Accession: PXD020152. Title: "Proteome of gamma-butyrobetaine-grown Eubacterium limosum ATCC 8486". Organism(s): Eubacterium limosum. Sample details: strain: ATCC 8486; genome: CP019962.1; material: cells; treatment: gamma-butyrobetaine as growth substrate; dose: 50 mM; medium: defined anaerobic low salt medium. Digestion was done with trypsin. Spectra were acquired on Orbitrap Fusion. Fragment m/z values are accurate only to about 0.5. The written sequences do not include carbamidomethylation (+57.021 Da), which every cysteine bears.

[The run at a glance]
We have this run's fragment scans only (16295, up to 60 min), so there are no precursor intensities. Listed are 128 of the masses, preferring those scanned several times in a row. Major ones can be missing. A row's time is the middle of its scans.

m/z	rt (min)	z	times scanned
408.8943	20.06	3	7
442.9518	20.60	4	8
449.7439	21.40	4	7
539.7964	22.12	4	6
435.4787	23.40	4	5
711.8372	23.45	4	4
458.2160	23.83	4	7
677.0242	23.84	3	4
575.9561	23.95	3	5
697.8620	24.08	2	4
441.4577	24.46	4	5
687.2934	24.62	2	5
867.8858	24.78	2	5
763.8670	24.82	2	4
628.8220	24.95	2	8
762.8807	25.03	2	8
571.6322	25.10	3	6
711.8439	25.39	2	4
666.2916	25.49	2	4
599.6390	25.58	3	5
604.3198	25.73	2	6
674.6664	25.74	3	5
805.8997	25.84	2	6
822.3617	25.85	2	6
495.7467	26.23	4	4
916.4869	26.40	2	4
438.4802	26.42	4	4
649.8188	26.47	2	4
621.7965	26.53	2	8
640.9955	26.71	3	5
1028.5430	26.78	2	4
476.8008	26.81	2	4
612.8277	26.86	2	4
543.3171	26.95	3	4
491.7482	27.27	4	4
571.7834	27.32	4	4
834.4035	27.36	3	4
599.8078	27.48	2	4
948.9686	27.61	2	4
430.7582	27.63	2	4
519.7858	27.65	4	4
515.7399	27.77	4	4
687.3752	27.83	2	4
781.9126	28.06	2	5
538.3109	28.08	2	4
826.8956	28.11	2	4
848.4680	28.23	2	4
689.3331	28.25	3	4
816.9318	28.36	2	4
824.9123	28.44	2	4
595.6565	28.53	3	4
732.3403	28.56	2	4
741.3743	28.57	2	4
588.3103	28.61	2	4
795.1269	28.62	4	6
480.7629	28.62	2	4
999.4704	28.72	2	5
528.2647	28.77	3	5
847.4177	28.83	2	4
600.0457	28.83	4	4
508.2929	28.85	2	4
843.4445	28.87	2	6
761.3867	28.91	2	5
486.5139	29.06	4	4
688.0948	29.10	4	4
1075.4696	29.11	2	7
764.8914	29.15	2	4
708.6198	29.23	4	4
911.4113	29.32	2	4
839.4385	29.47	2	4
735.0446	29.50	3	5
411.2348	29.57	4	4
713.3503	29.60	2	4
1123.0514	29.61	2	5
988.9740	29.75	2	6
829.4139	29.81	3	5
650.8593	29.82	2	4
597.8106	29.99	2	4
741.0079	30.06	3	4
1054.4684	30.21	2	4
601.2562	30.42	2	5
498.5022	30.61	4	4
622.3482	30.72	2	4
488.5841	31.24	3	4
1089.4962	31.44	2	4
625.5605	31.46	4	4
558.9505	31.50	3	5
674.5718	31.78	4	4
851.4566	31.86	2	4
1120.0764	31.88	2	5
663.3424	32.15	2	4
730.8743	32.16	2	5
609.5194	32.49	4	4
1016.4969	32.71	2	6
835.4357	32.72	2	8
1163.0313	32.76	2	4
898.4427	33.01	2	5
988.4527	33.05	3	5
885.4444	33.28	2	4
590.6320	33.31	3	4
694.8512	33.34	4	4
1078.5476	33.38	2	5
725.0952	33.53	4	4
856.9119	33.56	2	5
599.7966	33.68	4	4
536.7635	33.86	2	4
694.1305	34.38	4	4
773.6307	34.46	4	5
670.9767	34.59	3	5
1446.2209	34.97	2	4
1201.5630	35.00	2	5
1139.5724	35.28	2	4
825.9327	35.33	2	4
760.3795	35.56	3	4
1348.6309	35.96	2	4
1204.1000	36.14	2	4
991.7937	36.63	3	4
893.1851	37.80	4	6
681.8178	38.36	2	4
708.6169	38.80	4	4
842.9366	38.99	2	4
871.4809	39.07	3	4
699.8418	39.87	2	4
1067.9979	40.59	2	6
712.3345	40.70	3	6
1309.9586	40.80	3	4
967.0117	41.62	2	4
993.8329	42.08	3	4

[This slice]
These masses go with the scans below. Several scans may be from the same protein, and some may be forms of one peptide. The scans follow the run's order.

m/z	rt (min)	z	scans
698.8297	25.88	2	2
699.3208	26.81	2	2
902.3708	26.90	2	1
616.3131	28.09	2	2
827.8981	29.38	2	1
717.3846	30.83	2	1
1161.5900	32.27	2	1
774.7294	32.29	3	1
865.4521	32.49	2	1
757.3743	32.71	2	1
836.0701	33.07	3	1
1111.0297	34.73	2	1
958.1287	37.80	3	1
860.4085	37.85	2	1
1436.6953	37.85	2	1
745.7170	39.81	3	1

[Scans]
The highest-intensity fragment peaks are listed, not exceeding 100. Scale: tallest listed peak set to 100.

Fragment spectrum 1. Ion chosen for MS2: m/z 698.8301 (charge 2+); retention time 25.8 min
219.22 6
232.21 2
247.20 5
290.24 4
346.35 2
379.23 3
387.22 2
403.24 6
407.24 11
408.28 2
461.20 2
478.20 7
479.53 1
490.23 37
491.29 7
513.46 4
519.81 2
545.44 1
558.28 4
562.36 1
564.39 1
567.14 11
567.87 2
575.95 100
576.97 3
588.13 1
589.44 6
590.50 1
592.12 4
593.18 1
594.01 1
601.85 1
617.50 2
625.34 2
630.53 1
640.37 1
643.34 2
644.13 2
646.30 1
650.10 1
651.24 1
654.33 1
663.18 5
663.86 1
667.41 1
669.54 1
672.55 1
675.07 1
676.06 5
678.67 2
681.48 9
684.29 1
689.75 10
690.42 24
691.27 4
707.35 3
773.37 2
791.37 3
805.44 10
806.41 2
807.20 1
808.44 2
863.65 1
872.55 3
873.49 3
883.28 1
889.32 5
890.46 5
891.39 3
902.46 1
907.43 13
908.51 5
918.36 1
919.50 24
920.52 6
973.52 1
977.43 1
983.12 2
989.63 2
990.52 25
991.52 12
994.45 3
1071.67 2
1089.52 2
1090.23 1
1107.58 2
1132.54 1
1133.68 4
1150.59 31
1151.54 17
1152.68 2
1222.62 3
Assigned peaks: 290.24 y2 +DR, 403.24 y3 +L, 490.23 y4 +S, 589.44 y5 +V, 690.42 y6 +T, 805.44 y7 +D, 919.50 y8 +N, 990.52 y9 +A, 1150.59 y10 +C, 575.95 y10++, 247.20 b2 +FV, 407.24 b3 +C, 478.20 b4 +A, 707.35 b6 +ND, 808.44 b7 +T, 907.43 b8 +V, 994.45 b9 +S, 1107.58 b10 +L, 1222.62 b11 +D, 791.37 b7-NH3, 1089.52 b10-H2O, 219.22 a2, 379.23 a3, 689.75 prec-H2O++, 408.28 b3 isotope, 491.29 y4 isotope, 590.50 y5 isotope, 691.27 y6 isotope, 806.41 y7 isotope, 908.51 b8 isotope, 920.52 y8 isotope, 991.52 y9 isotope, 1151.54 y10 isotope
ID: FVCANDTVSLDR
Certainty: confident, 99%
Other possibilities: nothing close
Source protein: AraC family transcriptional regulator (B2M23_11905, A0AAC9W3L9)

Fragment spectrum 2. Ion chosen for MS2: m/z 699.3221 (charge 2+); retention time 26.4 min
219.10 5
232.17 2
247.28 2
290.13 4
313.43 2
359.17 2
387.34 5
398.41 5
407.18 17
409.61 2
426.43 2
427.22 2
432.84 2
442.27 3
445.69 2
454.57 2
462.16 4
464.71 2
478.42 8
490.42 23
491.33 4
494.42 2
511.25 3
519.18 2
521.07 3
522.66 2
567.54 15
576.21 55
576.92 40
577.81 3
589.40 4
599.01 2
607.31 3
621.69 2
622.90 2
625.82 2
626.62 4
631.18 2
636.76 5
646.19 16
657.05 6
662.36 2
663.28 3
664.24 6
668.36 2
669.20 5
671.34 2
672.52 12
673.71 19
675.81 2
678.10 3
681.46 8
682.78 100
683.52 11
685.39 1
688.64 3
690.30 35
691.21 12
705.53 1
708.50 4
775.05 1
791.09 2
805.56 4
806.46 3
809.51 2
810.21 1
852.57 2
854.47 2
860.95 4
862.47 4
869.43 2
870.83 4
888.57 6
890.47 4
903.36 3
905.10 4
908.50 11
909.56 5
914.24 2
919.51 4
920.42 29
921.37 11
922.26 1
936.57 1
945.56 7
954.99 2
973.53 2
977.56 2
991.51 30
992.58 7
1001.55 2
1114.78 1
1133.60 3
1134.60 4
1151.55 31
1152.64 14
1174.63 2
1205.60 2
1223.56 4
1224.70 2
Against scan 1, the neutral mass is about 0.98 Da heavier. The peaks in common include scan 1's b3, b4, y2, y4, y5 and y7.
Assigned peaks: 290.13 y2 +DR, 490.42 y4 +SL, 589.40 y5 +V, 805.56 y7 +DT, 920.42 y8 +N(deam), 991.51 y9 +A, 1151.55 y10 +C, 407.18 b3 +FVC, 478.42 b4 +A, 708.50 b6 +N(deam)D, 908.50 b8 +TV, 1223.56 b11 +SLD, 672.52 y6-H2O, 903.36 y8-NH3, 973.53 y9-H2O, 1133.60 y10-H2O, 1134.60 y10-NH3, 567.54 y10-H2O++, 890.47 b8-H2O, 977.56 b9-H2O, 219.10 a2, 576.21 b5-NH3 or y10++, 491.33 y4 isotope, 909.56 b8 isotope, 921.37 y8 isotope, 992.58 y9 isotope, 1152.64 y10 isotope, 1224.70 b11 isotope
ID: FVCAN(deam)DTVSLDR
Certainty: probable, 90%
Other possibilities: nothing close
Source protein: AraC family transcriptional regulator (B2M23_11905, A0AAC9W3L9)

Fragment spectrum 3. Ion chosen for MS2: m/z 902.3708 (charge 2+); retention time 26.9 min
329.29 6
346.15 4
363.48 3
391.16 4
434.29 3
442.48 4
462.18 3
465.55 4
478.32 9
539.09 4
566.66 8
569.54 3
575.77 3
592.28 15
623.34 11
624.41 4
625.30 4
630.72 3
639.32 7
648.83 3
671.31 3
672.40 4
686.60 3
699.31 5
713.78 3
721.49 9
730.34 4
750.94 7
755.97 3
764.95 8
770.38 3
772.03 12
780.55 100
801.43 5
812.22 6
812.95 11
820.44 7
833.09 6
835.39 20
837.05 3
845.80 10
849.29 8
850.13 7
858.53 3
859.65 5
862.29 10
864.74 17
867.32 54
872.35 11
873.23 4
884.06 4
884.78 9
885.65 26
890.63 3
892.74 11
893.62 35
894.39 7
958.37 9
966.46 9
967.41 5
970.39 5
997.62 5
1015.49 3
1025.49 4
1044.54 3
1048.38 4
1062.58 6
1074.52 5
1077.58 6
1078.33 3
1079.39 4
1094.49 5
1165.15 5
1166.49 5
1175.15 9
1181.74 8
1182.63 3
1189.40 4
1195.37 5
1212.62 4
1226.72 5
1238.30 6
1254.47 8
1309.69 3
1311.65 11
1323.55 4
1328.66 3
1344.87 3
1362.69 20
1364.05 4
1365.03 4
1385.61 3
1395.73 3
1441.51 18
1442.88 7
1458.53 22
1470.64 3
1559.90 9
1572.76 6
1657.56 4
Assigned peaks: 478.32 y4, 592.28 y5 +N, 721.49 y6 +E, 835.39 y7 +N, 966.46 y8 +M, 1094.49 y9 +Q, 1254.47 y10 +C, 1311.65 y11 +G, 1458.53 y12 +F, 1559.90 y13 +T, 780.55 y13++, 845.80 y14++ +M, 1212.62 b10, 1657.56 b14, 820.44 b7-H2O, 1309.69 b11-NH3, 1441.51 b12 or y12-NH3, 893.62 prec-H2O++, 967.41 y8 isotope
ID: IMTFGCQMNENDSEK
Certainty: confident, 99%
Other possibilities: nothing close
Source protein: tRNA-2-methylthio-N(6)-dimethylallyladenosine synthase (miaB, A0A6N3HJ78)

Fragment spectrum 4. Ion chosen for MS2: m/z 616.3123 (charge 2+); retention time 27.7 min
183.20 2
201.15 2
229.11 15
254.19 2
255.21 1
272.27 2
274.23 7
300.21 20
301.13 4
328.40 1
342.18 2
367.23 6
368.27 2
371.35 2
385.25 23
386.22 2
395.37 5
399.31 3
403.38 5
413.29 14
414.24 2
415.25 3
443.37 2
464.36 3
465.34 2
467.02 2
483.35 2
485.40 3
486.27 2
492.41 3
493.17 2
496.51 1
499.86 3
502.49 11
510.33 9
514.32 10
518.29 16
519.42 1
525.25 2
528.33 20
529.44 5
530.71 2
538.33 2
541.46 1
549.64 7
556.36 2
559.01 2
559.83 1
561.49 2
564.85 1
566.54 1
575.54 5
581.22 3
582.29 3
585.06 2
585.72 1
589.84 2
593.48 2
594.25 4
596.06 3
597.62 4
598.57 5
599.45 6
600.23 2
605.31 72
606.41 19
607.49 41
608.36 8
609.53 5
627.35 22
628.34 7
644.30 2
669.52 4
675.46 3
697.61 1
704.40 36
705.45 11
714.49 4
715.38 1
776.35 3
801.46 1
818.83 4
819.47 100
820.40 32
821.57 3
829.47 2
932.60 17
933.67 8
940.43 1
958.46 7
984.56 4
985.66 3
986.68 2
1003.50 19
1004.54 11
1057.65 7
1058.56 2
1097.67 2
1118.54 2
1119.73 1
Assigned peaks: 274.23 y2 +VR, 403.38 y3 +E, 518.29 y4 +D, 605.31 y5 +S, 704.40 y6 +V, 819.47 y7 +D, 932.60 y8 +L, 1003.50 y9 +A, 502.49 y9++, 229.11 b2 +LD, 300.21 b3 +A, 413.29 b4 +L, 528.33 b5 +D, 627.35 b6 +V, 714.49 b7 +S, 829.47 b8 +D, 958.46 b9 +E, 1057.65 b10 +V, 395.37 b4-H2O, 510.33 b5-H2O, 201.15 a2, 385.25 a4 or y3-H2O, 607.49 prec-H2O++, 414.24 b4 isotope, 519.42 y4 isotope, 529.44 b5 isotope, 606.41 y5 isotope, 628.34 b6 isotope, 705.45 y6 isotope, 715.38 b7 isotope, 820.40 y7 isotope, 933.67 y8 isotope, 1004.54 y9 isotope, 1058.56 b10 isotope
ID: LDALDVSDEVR
Certainty: confident, 99%
Other possibilities: nothing close
Source protein: Lon protease (lon, A0AAC9QZ21)

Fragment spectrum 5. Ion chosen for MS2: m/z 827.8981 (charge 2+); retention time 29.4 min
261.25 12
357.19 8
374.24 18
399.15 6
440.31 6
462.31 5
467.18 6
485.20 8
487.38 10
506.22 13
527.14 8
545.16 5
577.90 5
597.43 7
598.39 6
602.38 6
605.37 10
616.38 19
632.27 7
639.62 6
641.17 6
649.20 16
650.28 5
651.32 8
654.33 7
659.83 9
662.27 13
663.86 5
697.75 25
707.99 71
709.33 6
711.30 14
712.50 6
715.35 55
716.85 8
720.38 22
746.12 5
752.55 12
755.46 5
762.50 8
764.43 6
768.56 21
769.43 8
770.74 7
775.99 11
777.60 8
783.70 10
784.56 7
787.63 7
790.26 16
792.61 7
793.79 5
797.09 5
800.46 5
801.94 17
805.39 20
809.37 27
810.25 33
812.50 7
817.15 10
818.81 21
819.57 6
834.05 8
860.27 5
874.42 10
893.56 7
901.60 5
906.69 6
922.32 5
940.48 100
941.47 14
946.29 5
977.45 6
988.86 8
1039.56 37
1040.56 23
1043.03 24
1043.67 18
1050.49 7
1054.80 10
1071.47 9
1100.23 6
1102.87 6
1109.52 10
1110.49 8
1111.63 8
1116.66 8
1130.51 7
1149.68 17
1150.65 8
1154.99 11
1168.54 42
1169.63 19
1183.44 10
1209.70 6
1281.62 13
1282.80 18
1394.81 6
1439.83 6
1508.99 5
Assigned peaks: 506.22 y4, 605.37 y5 +V, 768.56 y6 +Y, 940.48 y8 +N(deam)G, 1039.56 y9 +V, 1168.54 y10 +E, 1281.62 y11 +I, 1394.81 y12 +I, 762.50 y13++ +E, 261.25 b2 +ME, 374.24 b3 +I, 487.38 b4 +I, 616.38 b5 +E, 715.35 b6 +V, 1050.49 b9 +N(deam)GY, 1149.68 b10 +V, 357.19 b3-NH3, 812.50 b7-H2O, 818.81 prec-H2O++, 769.43 y6 isotope, 941.47 y8 isotope, 1040.56 y9 isotope, 1150.65 b10 isotope, 1169.63 y10 isotope
ID: MEIIEVN(deam)GYVETEK
Certainty: probable, 85%
Other possibilities: nothing close
Source protein: Lon protease (lon, A0AAC9QZ21)

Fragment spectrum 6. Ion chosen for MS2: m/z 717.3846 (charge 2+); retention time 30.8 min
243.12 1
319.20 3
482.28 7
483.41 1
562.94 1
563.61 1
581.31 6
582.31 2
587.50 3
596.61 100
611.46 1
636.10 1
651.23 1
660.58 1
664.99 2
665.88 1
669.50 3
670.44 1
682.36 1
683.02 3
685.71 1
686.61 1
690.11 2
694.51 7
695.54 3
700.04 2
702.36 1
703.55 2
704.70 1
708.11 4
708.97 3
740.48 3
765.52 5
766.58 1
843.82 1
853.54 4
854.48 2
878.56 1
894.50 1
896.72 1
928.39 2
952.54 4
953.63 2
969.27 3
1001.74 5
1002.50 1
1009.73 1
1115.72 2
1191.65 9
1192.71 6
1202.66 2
Assigned peaks: 319.20 y3 +SGR, 482.28 y4 +Y, 581.31 y5 +V, 694.51 y6 +I, 765.52 y7 +A, 1191.65 y11, 596.61 y11++, 669.50 b6, 740.48 b7 +A, 853.54 b8 +I, 952.54 b9 +V, 1115.72 b10 +Y, 587.50 y11-H2O++, 483.41 y4 isotope, 582.31 y5 isotope, 670.44 b6 isotope, 695.54 y6 isotope, 766.58 y7 isotope, 854.48 b8 isotope, 953.63 b9 isotope, 1192.71 y11 isotope
ID: LEPESLAIVYSGR
Certainty: confident, 99%
Other possibilities: nothing close
Source protein: Xaa-Pro aminopeptidase (B2M23_14130, A0AAC9QV69)

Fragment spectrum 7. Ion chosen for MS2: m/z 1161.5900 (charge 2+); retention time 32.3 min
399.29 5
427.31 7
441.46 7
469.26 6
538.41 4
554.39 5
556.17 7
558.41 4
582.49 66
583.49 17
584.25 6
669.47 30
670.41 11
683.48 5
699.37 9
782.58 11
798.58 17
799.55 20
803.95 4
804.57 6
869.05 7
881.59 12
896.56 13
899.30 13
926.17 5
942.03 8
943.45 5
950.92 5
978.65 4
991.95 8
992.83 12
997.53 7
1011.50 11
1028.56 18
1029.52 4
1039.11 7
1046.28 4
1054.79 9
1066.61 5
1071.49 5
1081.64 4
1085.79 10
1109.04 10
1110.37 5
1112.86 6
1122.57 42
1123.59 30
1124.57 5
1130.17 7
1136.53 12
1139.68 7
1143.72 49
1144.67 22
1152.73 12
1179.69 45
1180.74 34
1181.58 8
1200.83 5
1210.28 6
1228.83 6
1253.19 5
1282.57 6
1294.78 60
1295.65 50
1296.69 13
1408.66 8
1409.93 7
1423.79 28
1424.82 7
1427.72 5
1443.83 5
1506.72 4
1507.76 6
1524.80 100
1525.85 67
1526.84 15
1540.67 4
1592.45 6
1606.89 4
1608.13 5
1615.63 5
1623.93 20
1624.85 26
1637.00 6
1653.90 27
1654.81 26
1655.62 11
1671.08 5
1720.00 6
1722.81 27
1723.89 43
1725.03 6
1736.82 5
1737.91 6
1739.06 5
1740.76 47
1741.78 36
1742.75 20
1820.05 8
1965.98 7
Assigned peaks: 582.49 y5, 669.47 y6 +S, 782.58 y7 +L, 896.56 y8 +N, 1122.57 y10 +PE, 1179.69 y11 +G, 1294.78 y12 +N(deam), 1423.79 y13 +E, 1524.80 y14 +T, 1623.93 y15 +V, 869.05 y16++ +L, 699.37 b6, 798.58 b7 +V, 1028.56 b9 +TE, 1143.72 b10 +N(deam), 1540.67 b14, 1653.90 b15 +L, 1740.76 b16 +S, 1965.98 b18 +PQ, 1506.72 y14-H2O, 1507.76 y14-NH3, 1606.89 y15-NH3, 1720.00 y16-NH3, 881.59 b8-H2O, 1408.66 b13-H2O, 1722.81 b16-H2O, 1723.89 b16-NH3, 1820.05 b17-H2O, 558.41 a5, 1152.73 prec-H2O++, 583.49 y5 isotope, 670.41 y6 isotope, 1029.52 b9 isotope, 1123.59 y10 isotope, 1144.67 b10 isotope, 1180.74 y11 isotope, 1295.65 y12 isotope, 1424.82 y13 isotope, 1525.85 y14 isotope, 1654.81 b15 isotope, 1725.03 b16-NH3 isotope, 1741.78 b16 isotope
ID: IEDDILVTEN(deam)GPENLSPQIPK
Certainty: confident, 98%
Other possibilities: nothing close
Source protein: Xaa-Pro aminopeptidase (B2M23_14130, A0AAC9QV69)

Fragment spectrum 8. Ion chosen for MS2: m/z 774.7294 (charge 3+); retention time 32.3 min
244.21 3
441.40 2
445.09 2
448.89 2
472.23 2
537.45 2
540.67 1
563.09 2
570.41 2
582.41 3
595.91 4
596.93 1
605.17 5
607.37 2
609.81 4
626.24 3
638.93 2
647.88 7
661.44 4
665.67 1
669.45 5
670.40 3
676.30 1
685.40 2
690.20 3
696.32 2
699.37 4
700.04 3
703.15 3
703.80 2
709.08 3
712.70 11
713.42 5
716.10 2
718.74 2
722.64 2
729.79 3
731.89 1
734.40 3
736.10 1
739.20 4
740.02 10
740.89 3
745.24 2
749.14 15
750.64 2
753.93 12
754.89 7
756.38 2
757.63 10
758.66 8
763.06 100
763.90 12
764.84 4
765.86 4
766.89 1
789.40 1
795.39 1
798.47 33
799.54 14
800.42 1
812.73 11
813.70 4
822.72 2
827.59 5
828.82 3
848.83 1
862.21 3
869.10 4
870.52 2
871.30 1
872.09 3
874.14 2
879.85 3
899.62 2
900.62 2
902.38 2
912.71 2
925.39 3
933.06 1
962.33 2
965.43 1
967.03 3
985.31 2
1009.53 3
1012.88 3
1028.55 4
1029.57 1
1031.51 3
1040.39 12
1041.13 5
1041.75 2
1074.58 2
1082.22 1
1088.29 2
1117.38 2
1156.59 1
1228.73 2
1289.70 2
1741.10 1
Same neutral mass as scan 7, in a different charge state and at about the same time. The peaks in common include that scan's b6, b7, b9, y5, y6 and y16++.
Assigned peaks: 244.21 y2 +PK, 582.41 y5 +PQI, 669.45 y6 +S, 448.89 y8++ +NL, 647.88 y12++, 712.70 y13++ +E, 763.06 y14++ +T, 812.73 y15++ +V, 869.10 y16++ +L, 699.37 b6, 798.47 b7 +V, 1028.55 b9 +TE, 827.59 b15++, 753.93 y14-H2O++, 1040.39 b19++ or y19++, 799.54 b7 isotope, 1029.57 b9 isotope
ID: IEDDILVTEN(deam)GPENLSPQIPK
Certainty: possible, 60%
Other possibilities: IEDDILVTENGPEN(deam)LSPQIPK (unlikely, 30%)
Source protein: Xaa-Pro aminopeptidase (B2M23_14130, A0AAC9QV69)

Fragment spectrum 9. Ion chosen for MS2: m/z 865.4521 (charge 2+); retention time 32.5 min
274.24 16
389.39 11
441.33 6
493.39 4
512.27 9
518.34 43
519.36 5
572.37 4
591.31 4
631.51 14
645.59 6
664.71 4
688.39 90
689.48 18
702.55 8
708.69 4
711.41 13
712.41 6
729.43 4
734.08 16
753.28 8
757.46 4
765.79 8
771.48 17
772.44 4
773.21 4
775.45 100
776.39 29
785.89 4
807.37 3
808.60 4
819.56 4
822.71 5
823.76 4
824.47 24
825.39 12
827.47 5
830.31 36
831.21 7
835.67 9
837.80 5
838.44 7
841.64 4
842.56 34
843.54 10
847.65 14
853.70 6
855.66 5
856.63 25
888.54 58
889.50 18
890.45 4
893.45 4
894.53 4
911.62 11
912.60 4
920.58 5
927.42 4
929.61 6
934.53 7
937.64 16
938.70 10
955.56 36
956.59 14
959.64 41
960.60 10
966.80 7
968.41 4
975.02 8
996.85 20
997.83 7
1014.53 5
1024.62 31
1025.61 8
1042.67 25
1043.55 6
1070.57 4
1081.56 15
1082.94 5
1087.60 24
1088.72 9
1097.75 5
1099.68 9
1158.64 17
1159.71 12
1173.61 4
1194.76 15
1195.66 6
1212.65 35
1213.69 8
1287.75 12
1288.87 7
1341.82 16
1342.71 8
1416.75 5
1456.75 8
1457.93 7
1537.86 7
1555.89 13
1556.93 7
Assigned peaks: 274.24 y2 +VR, 389.39 y3 +D, 518.34 y4 +E, 631.51 y5 +I, 688.39 y6 +G, 775.45 y7 +S, 888.54 y8 +L, 959.64 y9 +A, 1087.60 y10 +Q, 1158.64 y11 +A, 1287.75 y12 +E, 1416.75 y13 +E, 765.79 y14++ +I, 572.37 b5, 771.48 b7 +AQ, 842.56 b8 +A, 955.56 b9 +L, 1042.67 b10 +S, 1099.68 b11 +G, 1212.65 b12 +I, 1341.82 b13 +E, 1456.75 b14 +D, 1555.89 b15 +V, 757.46 y7-H2O, 1070.57 y10-NH3, 753.28 b7-H2O, 824.47 b8-H2O, 937.64 b9-H2O, 1024.62 b10-H2O, 1081.56 b11-H2O, 1194.76 b12-H2O, 1537.86 b15-H2O, 856.63 prec-H2O++, 519.36 y4 isotope, 689.48 y6 isotope, 772.44 b7 isotope, 776.39 y7 isotope, 825.39 b8-H2O isotope, 843.54 b8 isotope, 889.50 y8 isotope, 938.70 b9-H2O isotope, 956.59 b9 isotope, 960.60 y9 isotope, 1043.55 b10 isotope, 1088.72 y10 isotope, 1159.71 y11 isotope, 1213.69 b12 isotope, 1288.87 y12 isotope, 1342.71 b13 isotope, 1457.93 b14 isotope, 1556.93 b15 isotope
ID: ISIEEAQALSGIEDVR
Certainty: confident, 99%
Other possibilities: nothing close
Source protein: Xaa-Pro aminopeptidase (B2M23_14130, A0AAC9QV69)

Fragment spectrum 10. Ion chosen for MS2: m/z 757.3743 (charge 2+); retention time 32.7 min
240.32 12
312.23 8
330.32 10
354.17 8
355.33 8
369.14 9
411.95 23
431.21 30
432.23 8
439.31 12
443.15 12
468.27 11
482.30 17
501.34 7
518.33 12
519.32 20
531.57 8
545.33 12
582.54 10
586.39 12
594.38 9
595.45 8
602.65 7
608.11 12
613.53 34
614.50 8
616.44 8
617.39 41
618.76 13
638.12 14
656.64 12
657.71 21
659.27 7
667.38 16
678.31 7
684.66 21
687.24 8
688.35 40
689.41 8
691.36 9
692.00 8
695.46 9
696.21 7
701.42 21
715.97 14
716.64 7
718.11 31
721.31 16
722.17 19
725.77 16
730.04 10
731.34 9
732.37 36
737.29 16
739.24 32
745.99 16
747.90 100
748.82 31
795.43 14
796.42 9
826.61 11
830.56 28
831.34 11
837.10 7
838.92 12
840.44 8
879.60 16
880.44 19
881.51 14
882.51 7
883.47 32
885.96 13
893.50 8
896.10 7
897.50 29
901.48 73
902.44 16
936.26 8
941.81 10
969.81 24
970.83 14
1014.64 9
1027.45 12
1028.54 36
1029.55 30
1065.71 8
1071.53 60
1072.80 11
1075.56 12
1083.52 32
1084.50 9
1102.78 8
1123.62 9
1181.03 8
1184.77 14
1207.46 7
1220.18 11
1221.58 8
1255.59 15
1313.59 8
Assigned peaks: 439.31 y3 +YEK, 586.39 y4 +F, 701.42 y5 +D, 830.56 y6 +E, 901.48 y7 +A, 1014.64 y8 +I, 1071.53 y9 +G, 1184.77 y10 +L, 1313.59 y11 +E, 657.71 y11++, 330.32 b3 +ISE, 613.53 b6 +LGI, 684.66 b7 +A, 1075.56 b10 +EDF, 312.23 b3-H2O, 482.30 b5-H2O, 747.90 prec-H2O++, 614.50 b6 isotope, 902.44 y7 isotope
ID: ISELGIAEDFYEK
Certainty: confident, 99%
Other possibilities: nothing close
Source protein: Lon protease (lon, A0AAC9QZ21)

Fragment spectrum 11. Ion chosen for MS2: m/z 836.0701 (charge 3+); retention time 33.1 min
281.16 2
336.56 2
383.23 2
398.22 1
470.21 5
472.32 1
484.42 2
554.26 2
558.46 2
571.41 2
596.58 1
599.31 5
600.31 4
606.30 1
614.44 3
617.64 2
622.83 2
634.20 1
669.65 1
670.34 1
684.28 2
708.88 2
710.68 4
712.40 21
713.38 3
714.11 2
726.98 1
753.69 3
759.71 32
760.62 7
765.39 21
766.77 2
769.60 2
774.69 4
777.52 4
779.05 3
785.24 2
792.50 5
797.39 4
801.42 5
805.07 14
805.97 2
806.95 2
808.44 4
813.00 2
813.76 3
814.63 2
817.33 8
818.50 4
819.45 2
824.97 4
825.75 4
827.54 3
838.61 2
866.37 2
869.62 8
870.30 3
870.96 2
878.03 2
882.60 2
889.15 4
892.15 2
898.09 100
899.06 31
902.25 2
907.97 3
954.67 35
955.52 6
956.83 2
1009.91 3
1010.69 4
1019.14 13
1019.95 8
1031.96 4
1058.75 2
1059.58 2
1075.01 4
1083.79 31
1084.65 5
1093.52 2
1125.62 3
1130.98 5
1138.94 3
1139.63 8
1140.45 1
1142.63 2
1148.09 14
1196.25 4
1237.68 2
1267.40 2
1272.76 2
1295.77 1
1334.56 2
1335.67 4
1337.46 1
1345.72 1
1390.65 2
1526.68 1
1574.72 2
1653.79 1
Assigned peaks: 805.07 y13++, 869.62 y14++ +E, 898.09 y15++ +G, 954.67 y16++ +L, 1019.14 y17++ +E, 1083.79 y18++ +E, 765.39 y19+++ +Q, 470.21 b4, 599.31 b5 +E, 712.40 b6 +L, 955.52 b9 +GEG, 1526.68 b14, 759.71 y19-H2O+++ or y19-NH3+++, 713.38 b6 isotope
ID: VIQEELGEGDVIDEIEDYRER
Certainty: confident, 99%
Other possibilities: nothing close
Source protein: Lon protease (lon, A0AAC9QZ21)

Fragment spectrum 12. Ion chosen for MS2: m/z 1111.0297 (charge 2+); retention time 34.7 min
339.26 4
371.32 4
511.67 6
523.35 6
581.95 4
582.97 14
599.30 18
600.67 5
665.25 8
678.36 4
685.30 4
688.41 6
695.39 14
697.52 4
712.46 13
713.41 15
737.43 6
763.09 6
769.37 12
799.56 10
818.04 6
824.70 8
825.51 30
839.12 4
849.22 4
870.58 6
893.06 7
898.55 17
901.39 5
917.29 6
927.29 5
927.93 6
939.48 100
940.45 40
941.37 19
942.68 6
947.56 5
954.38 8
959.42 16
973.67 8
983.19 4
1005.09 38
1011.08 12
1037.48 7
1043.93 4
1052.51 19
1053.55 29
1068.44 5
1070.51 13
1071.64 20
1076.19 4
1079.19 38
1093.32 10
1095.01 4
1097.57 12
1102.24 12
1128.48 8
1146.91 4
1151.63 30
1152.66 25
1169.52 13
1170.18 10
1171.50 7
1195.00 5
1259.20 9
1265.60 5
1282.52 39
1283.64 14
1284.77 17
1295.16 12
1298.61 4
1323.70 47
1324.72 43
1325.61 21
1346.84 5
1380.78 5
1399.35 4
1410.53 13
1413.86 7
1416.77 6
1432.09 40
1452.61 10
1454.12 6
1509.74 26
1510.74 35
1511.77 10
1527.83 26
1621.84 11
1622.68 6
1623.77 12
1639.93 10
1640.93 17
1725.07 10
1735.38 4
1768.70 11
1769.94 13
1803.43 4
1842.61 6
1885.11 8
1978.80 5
Assigned peaks: 939.48 y7, 1052.51 y8 +I, 1151.63 y9 +V, 1323.70 y11 +GD, 1452.61 y12 +E, 1509.74 y13 +G, 1005.09 y17++, 599.30 b5, 712.46 b6 +L, 769.37 b7 +G, 898.55 b8 +E, 1070.51 b10 +GD, 1169.52 b11 +V, 1282.52 b12 +I, 1639.93 b15 +DEI, 678.36 y5-NH3, 1053.55 b10-NH3, 1265.60 b12-NH3, 1380.78 b13-NH3, 1621.84 b15-H2O, 870.58 a8, 695.39 y5 or b6-NH3, 1102.24 prec-H2O++, 940.45 y7 isotope, 1152.66 y9 isotope, 1283.64 b12 isotope, 1324.72 y11 isotope, 1622.68 b15-H2O isotope
ID: VIQEELGEGDVIDEIEDYR
Certainty: confident, 99%
Other possibilities: nothing close
Source protein: Lon protease (lon, A0AAC9QZ21)

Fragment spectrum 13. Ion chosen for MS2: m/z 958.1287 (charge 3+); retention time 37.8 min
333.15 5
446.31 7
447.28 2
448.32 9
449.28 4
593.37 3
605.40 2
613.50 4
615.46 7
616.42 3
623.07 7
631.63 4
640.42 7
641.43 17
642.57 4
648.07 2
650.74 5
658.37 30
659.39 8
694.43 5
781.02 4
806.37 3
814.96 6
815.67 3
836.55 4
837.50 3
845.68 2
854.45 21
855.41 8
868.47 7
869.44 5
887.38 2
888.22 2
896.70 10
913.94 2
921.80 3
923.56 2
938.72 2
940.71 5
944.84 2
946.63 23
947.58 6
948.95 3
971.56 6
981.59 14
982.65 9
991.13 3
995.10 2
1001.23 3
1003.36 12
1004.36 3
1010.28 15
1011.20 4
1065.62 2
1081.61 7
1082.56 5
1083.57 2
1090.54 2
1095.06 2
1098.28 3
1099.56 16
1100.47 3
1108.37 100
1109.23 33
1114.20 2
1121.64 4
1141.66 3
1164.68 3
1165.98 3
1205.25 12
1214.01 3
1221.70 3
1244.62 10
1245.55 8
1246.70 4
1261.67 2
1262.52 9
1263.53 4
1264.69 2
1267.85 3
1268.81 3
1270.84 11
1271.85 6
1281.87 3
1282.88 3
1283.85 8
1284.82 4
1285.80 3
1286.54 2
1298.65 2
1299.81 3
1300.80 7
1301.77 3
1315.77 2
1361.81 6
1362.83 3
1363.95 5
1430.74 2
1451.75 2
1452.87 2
Assigned peaks: 333.15 y3 +GEK, 446.31 y4 +L, 593.37 y5 +F, 694.43 y6 +T, 854.45 y7 +C, 1081.61 y9 +QV, 1244.62 y10 +Y, 1315.77 y11 +A, 781.02 y13++ +MN, 946.63 y16++ +TTE, 1003.36 y17++ +I, 1108.37 y19++ +PI, 1164.68 y20++ +I, 1221.70 y21++ +N, 658.37 b6, 868.47 b8 +PI, 981.59 b9 +I, 814.96 b15++, 896.70 b16++ +Y, 1010.28 b18++ +QV, 1270.84 b22++, 1065.62 b10-NH3, 1205.25 b21-H2O++, 447.28 y4 isotope, 659.39 b6 isotope, 855.41 y7 isotope, 982.65 b9 isotope, 1245.55 y10 isotope
ID: ATEENIPIITTEMNAYQVCTFLGEK
Certainty: confident, 99%
Other possibilities: nothing close
Source protein: AraC family transcriptional regulator (B2M23_11905, A0AAC9W3L9)

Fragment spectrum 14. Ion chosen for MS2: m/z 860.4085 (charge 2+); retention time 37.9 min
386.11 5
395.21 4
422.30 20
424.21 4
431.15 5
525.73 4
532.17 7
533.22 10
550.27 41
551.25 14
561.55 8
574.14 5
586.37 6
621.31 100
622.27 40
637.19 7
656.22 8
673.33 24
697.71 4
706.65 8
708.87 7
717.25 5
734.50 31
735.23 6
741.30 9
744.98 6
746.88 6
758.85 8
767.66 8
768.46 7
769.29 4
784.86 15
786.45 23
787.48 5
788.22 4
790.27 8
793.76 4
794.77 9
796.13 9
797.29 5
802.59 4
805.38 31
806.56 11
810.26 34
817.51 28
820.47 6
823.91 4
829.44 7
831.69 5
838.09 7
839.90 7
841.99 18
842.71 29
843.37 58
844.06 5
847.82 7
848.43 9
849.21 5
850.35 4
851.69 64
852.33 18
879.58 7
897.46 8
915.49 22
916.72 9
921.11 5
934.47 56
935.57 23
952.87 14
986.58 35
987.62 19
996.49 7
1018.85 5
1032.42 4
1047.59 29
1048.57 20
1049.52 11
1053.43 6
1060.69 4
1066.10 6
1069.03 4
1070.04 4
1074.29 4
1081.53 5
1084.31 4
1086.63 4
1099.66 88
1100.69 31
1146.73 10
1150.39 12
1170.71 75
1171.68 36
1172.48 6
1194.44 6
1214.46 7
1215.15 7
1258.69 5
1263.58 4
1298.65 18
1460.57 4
Assigned peaks: 422.30 y3 +CDK, 550.27 y4 +Q, 621.31 y5 +A, 734.50 y6 +I, 805.38 y7 +A, 934.47 y8 +E, 1047.59 y9 +I, 1146.73 y10 +V, 673.33 b6, 786.45 b7 +I, 915.49 b8 +E, 986.58 b9 +A, 1099.66 b10 +I, 1170.71 b11 +A, 1298.65 b12 +Q, 533.22 y4-NH3, 1258.69 y11-NH3, 897.46 b8-H2O, 1081.53 b10-H2O, 851.69 prec-H2O++, 551.25 y4 isotope, 622.27 y5 isotope, 806.56 y7 isotope, 935.57 y8 isotope, 987.62 b9 isotope, 1048.57 y9 isotope, 1100.69 b10 isotope, 1171.68 b11 isotope
ID: DLTDEVIEAIAQCDK
Certainty: confident, 99%
Other possibilities: nothing close
Source protein: tRNA-2-methylthio-N(6)-dimethylallyladenosine synthase (miaB, A0A6N3HJ78)

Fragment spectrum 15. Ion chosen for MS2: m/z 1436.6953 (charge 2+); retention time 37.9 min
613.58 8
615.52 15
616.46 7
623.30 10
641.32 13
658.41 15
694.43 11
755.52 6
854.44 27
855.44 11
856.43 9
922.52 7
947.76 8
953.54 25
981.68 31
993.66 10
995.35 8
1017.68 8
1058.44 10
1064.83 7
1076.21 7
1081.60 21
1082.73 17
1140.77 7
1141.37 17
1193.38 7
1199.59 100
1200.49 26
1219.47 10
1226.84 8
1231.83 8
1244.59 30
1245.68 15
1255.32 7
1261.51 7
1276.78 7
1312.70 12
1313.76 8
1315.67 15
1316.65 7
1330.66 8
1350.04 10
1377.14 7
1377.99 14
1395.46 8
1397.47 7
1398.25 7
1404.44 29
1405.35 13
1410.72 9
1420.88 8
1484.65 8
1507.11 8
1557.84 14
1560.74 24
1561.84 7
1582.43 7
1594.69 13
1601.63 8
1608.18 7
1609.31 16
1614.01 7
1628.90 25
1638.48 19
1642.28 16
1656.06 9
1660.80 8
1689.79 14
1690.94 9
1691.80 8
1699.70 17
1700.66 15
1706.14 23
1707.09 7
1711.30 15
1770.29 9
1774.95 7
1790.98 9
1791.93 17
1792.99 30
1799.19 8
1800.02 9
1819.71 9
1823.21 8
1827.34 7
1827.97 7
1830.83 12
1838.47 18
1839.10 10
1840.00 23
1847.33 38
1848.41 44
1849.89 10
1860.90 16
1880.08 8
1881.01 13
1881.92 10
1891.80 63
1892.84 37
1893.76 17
Same neutral mass as scan 13, in a different charge state and at about the same time. The peaks in common include scan 13's b6, b9, y6, y7, y9, y10 and y11.
Assigned peaks: 694.43 y6, 854.44 y7 +C, 953.54 y8 +V, 1081.60 y9 +Q, 1244.59 y10 +Y, 1315.67 y11 +A, 1560.74 y13 +MN, 1689.79 y14 +E, 1790.98 y15 +T, 1891.80 y16 +T, 658.41 b6, 755.52 b7 +P, 981.68 b9 +II, 1312.70 b12 +TTE, 1557.84 b14 +MN, 1628.90 b15 +A, 1791.93 b16 +Y, 641.32 b6-NH3, 1774.95 b16-NH3, 855.44 y7 isotope, 1245.68 y10 isotope, 1313.76 b12 isotope, 1316.65 y11 isotope, 1561.84 y13 isotope, 1690.94 y14 isotope, 1892.84 y16 isotope
ID: ATEENIPIITTEMNAYQVCTFLGEK
Certainty: confident, 99%
Other possibilities: nothing close
Source protein: AraC family transcriptional regulator (B2M23_11905, A0AAC9W3L9)

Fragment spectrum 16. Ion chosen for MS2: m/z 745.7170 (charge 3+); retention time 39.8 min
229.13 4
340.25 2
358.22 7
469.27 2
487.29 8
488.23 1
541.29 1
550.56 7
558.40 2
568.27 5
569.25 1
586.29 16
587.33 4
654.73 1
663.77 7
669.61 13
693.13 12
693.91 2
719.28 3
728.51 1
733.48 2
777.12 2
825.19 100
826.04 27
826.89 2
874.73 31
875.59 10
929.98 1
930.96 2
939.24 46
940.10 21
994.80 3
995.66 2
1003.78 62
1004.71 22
Assigned peaks: 719.28 y13++, 825.19 y15++ +PD, 874.73 y16++ +V, 939.24 y17++ +E, 1003.78 y18++ +E, 669.61 y18+++, 229.13 b2 +DL, 358.22 b3 +E, 487.29 b4 +E, 586.29 b5 +V, 340.25 b3-H2O, 568.27 b5-H2O, 558.40 a5, 488.23 b4 isotope, 569.25 b5-H2O isotope, 587.33 b5 isotope
ID: DLEEVPDMVLDALNIHPVSK isolated at M+1
Certainty: probable, 85%
Other possibilities: nothing close
Source protein: Lon protease (lon, A0AAC9QZ21)

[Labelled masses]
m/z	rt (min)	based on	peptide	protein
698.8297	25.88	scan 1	FVCANDTVSLDR	AraC family transcriptional regulator (A0AAC9W3L9)
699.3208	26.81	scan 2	FVCAN(deam)DTVSLDR	AraC family transcriptional regulator (A0AAC9W3L9)
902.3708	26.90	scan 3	IMTFGCQMNENDSEK	miaB
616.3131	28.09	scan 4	LDALDVSDEVR	lon
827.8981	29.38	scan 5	MEIIEVN(deam)GYVETEK	lon
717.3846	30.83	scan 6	LEPESLAIVYSGR	Xaa-Pro aminopeptidase (A0AAC9QV69)
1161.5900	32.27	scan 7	IEDDILVTEN(deam)GPENLSPQIPK	Xaa-Pro aminopeptidase (A0AAC9QV69)
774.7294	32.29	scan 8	IEDDILVTEN(deam)GPENLSPQIPK (site uncertain)	Xaa-Pro aminopeptidase (A0AAC9QV69)
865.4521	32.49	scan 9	ISIEEAQALSGIEDVR	Xaa-Pro aminopeptidase (A0AAC9QV69)
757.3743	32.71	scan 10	ISELGIAEDFYEK	lon
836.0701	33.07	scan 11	VIQEELGEGDVIDEIEDYRER	lon
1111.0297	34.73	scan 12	VIQEELGEGDVIDEIEDYR	lon
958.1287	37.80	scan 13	ATEENIPIITTEMNAYQVCTFLGEK	AraC family transcriptional regulator (A0AAC9W3L9)
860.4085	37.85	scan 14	DLTDEVIEAIAQCDK	miaB
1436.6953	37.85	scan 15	ATEENIPIITTEMNAYQVCTFLGEK	AraC family transcriptional regulator (A0AAC9W3L9)
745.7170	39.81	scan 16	DLEEVPDMVLDALNIHPVSK isolated at M+1	lon

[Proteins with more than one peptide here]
- Scans 1, 2, 13 and 15: 2 peptides of AraC family transcriptional regulator (B2M23_11905, A0AAC9W3L9). These scans cover residues 12-23 and 84-108 of its 110 residues.
- Scans 3 and 14: 2 peptides of tRNA-2-methylthio-N(6)-dimethylallyladenosine synthase (miaB, A0A6N3HJ78). These scans cover residues 7-21 and 242-256 of its 439 residues.
- Scans 4, 5, 10, 11, 12 and 16: 6 peptides of Lon protease (lon, A0AAC9QZ21). These scans cover residues 249-280, 498-511, 661-673 and 755-774 of its 787 residues.
- Scans 6, 7, 8 and 9: 3 peptides of Xaa-Pro aminopeptidase (B2M23_14130, A0AAC9QV69). These scans cover residues 19-31, 93-108 and 379-399 of its 410 residues.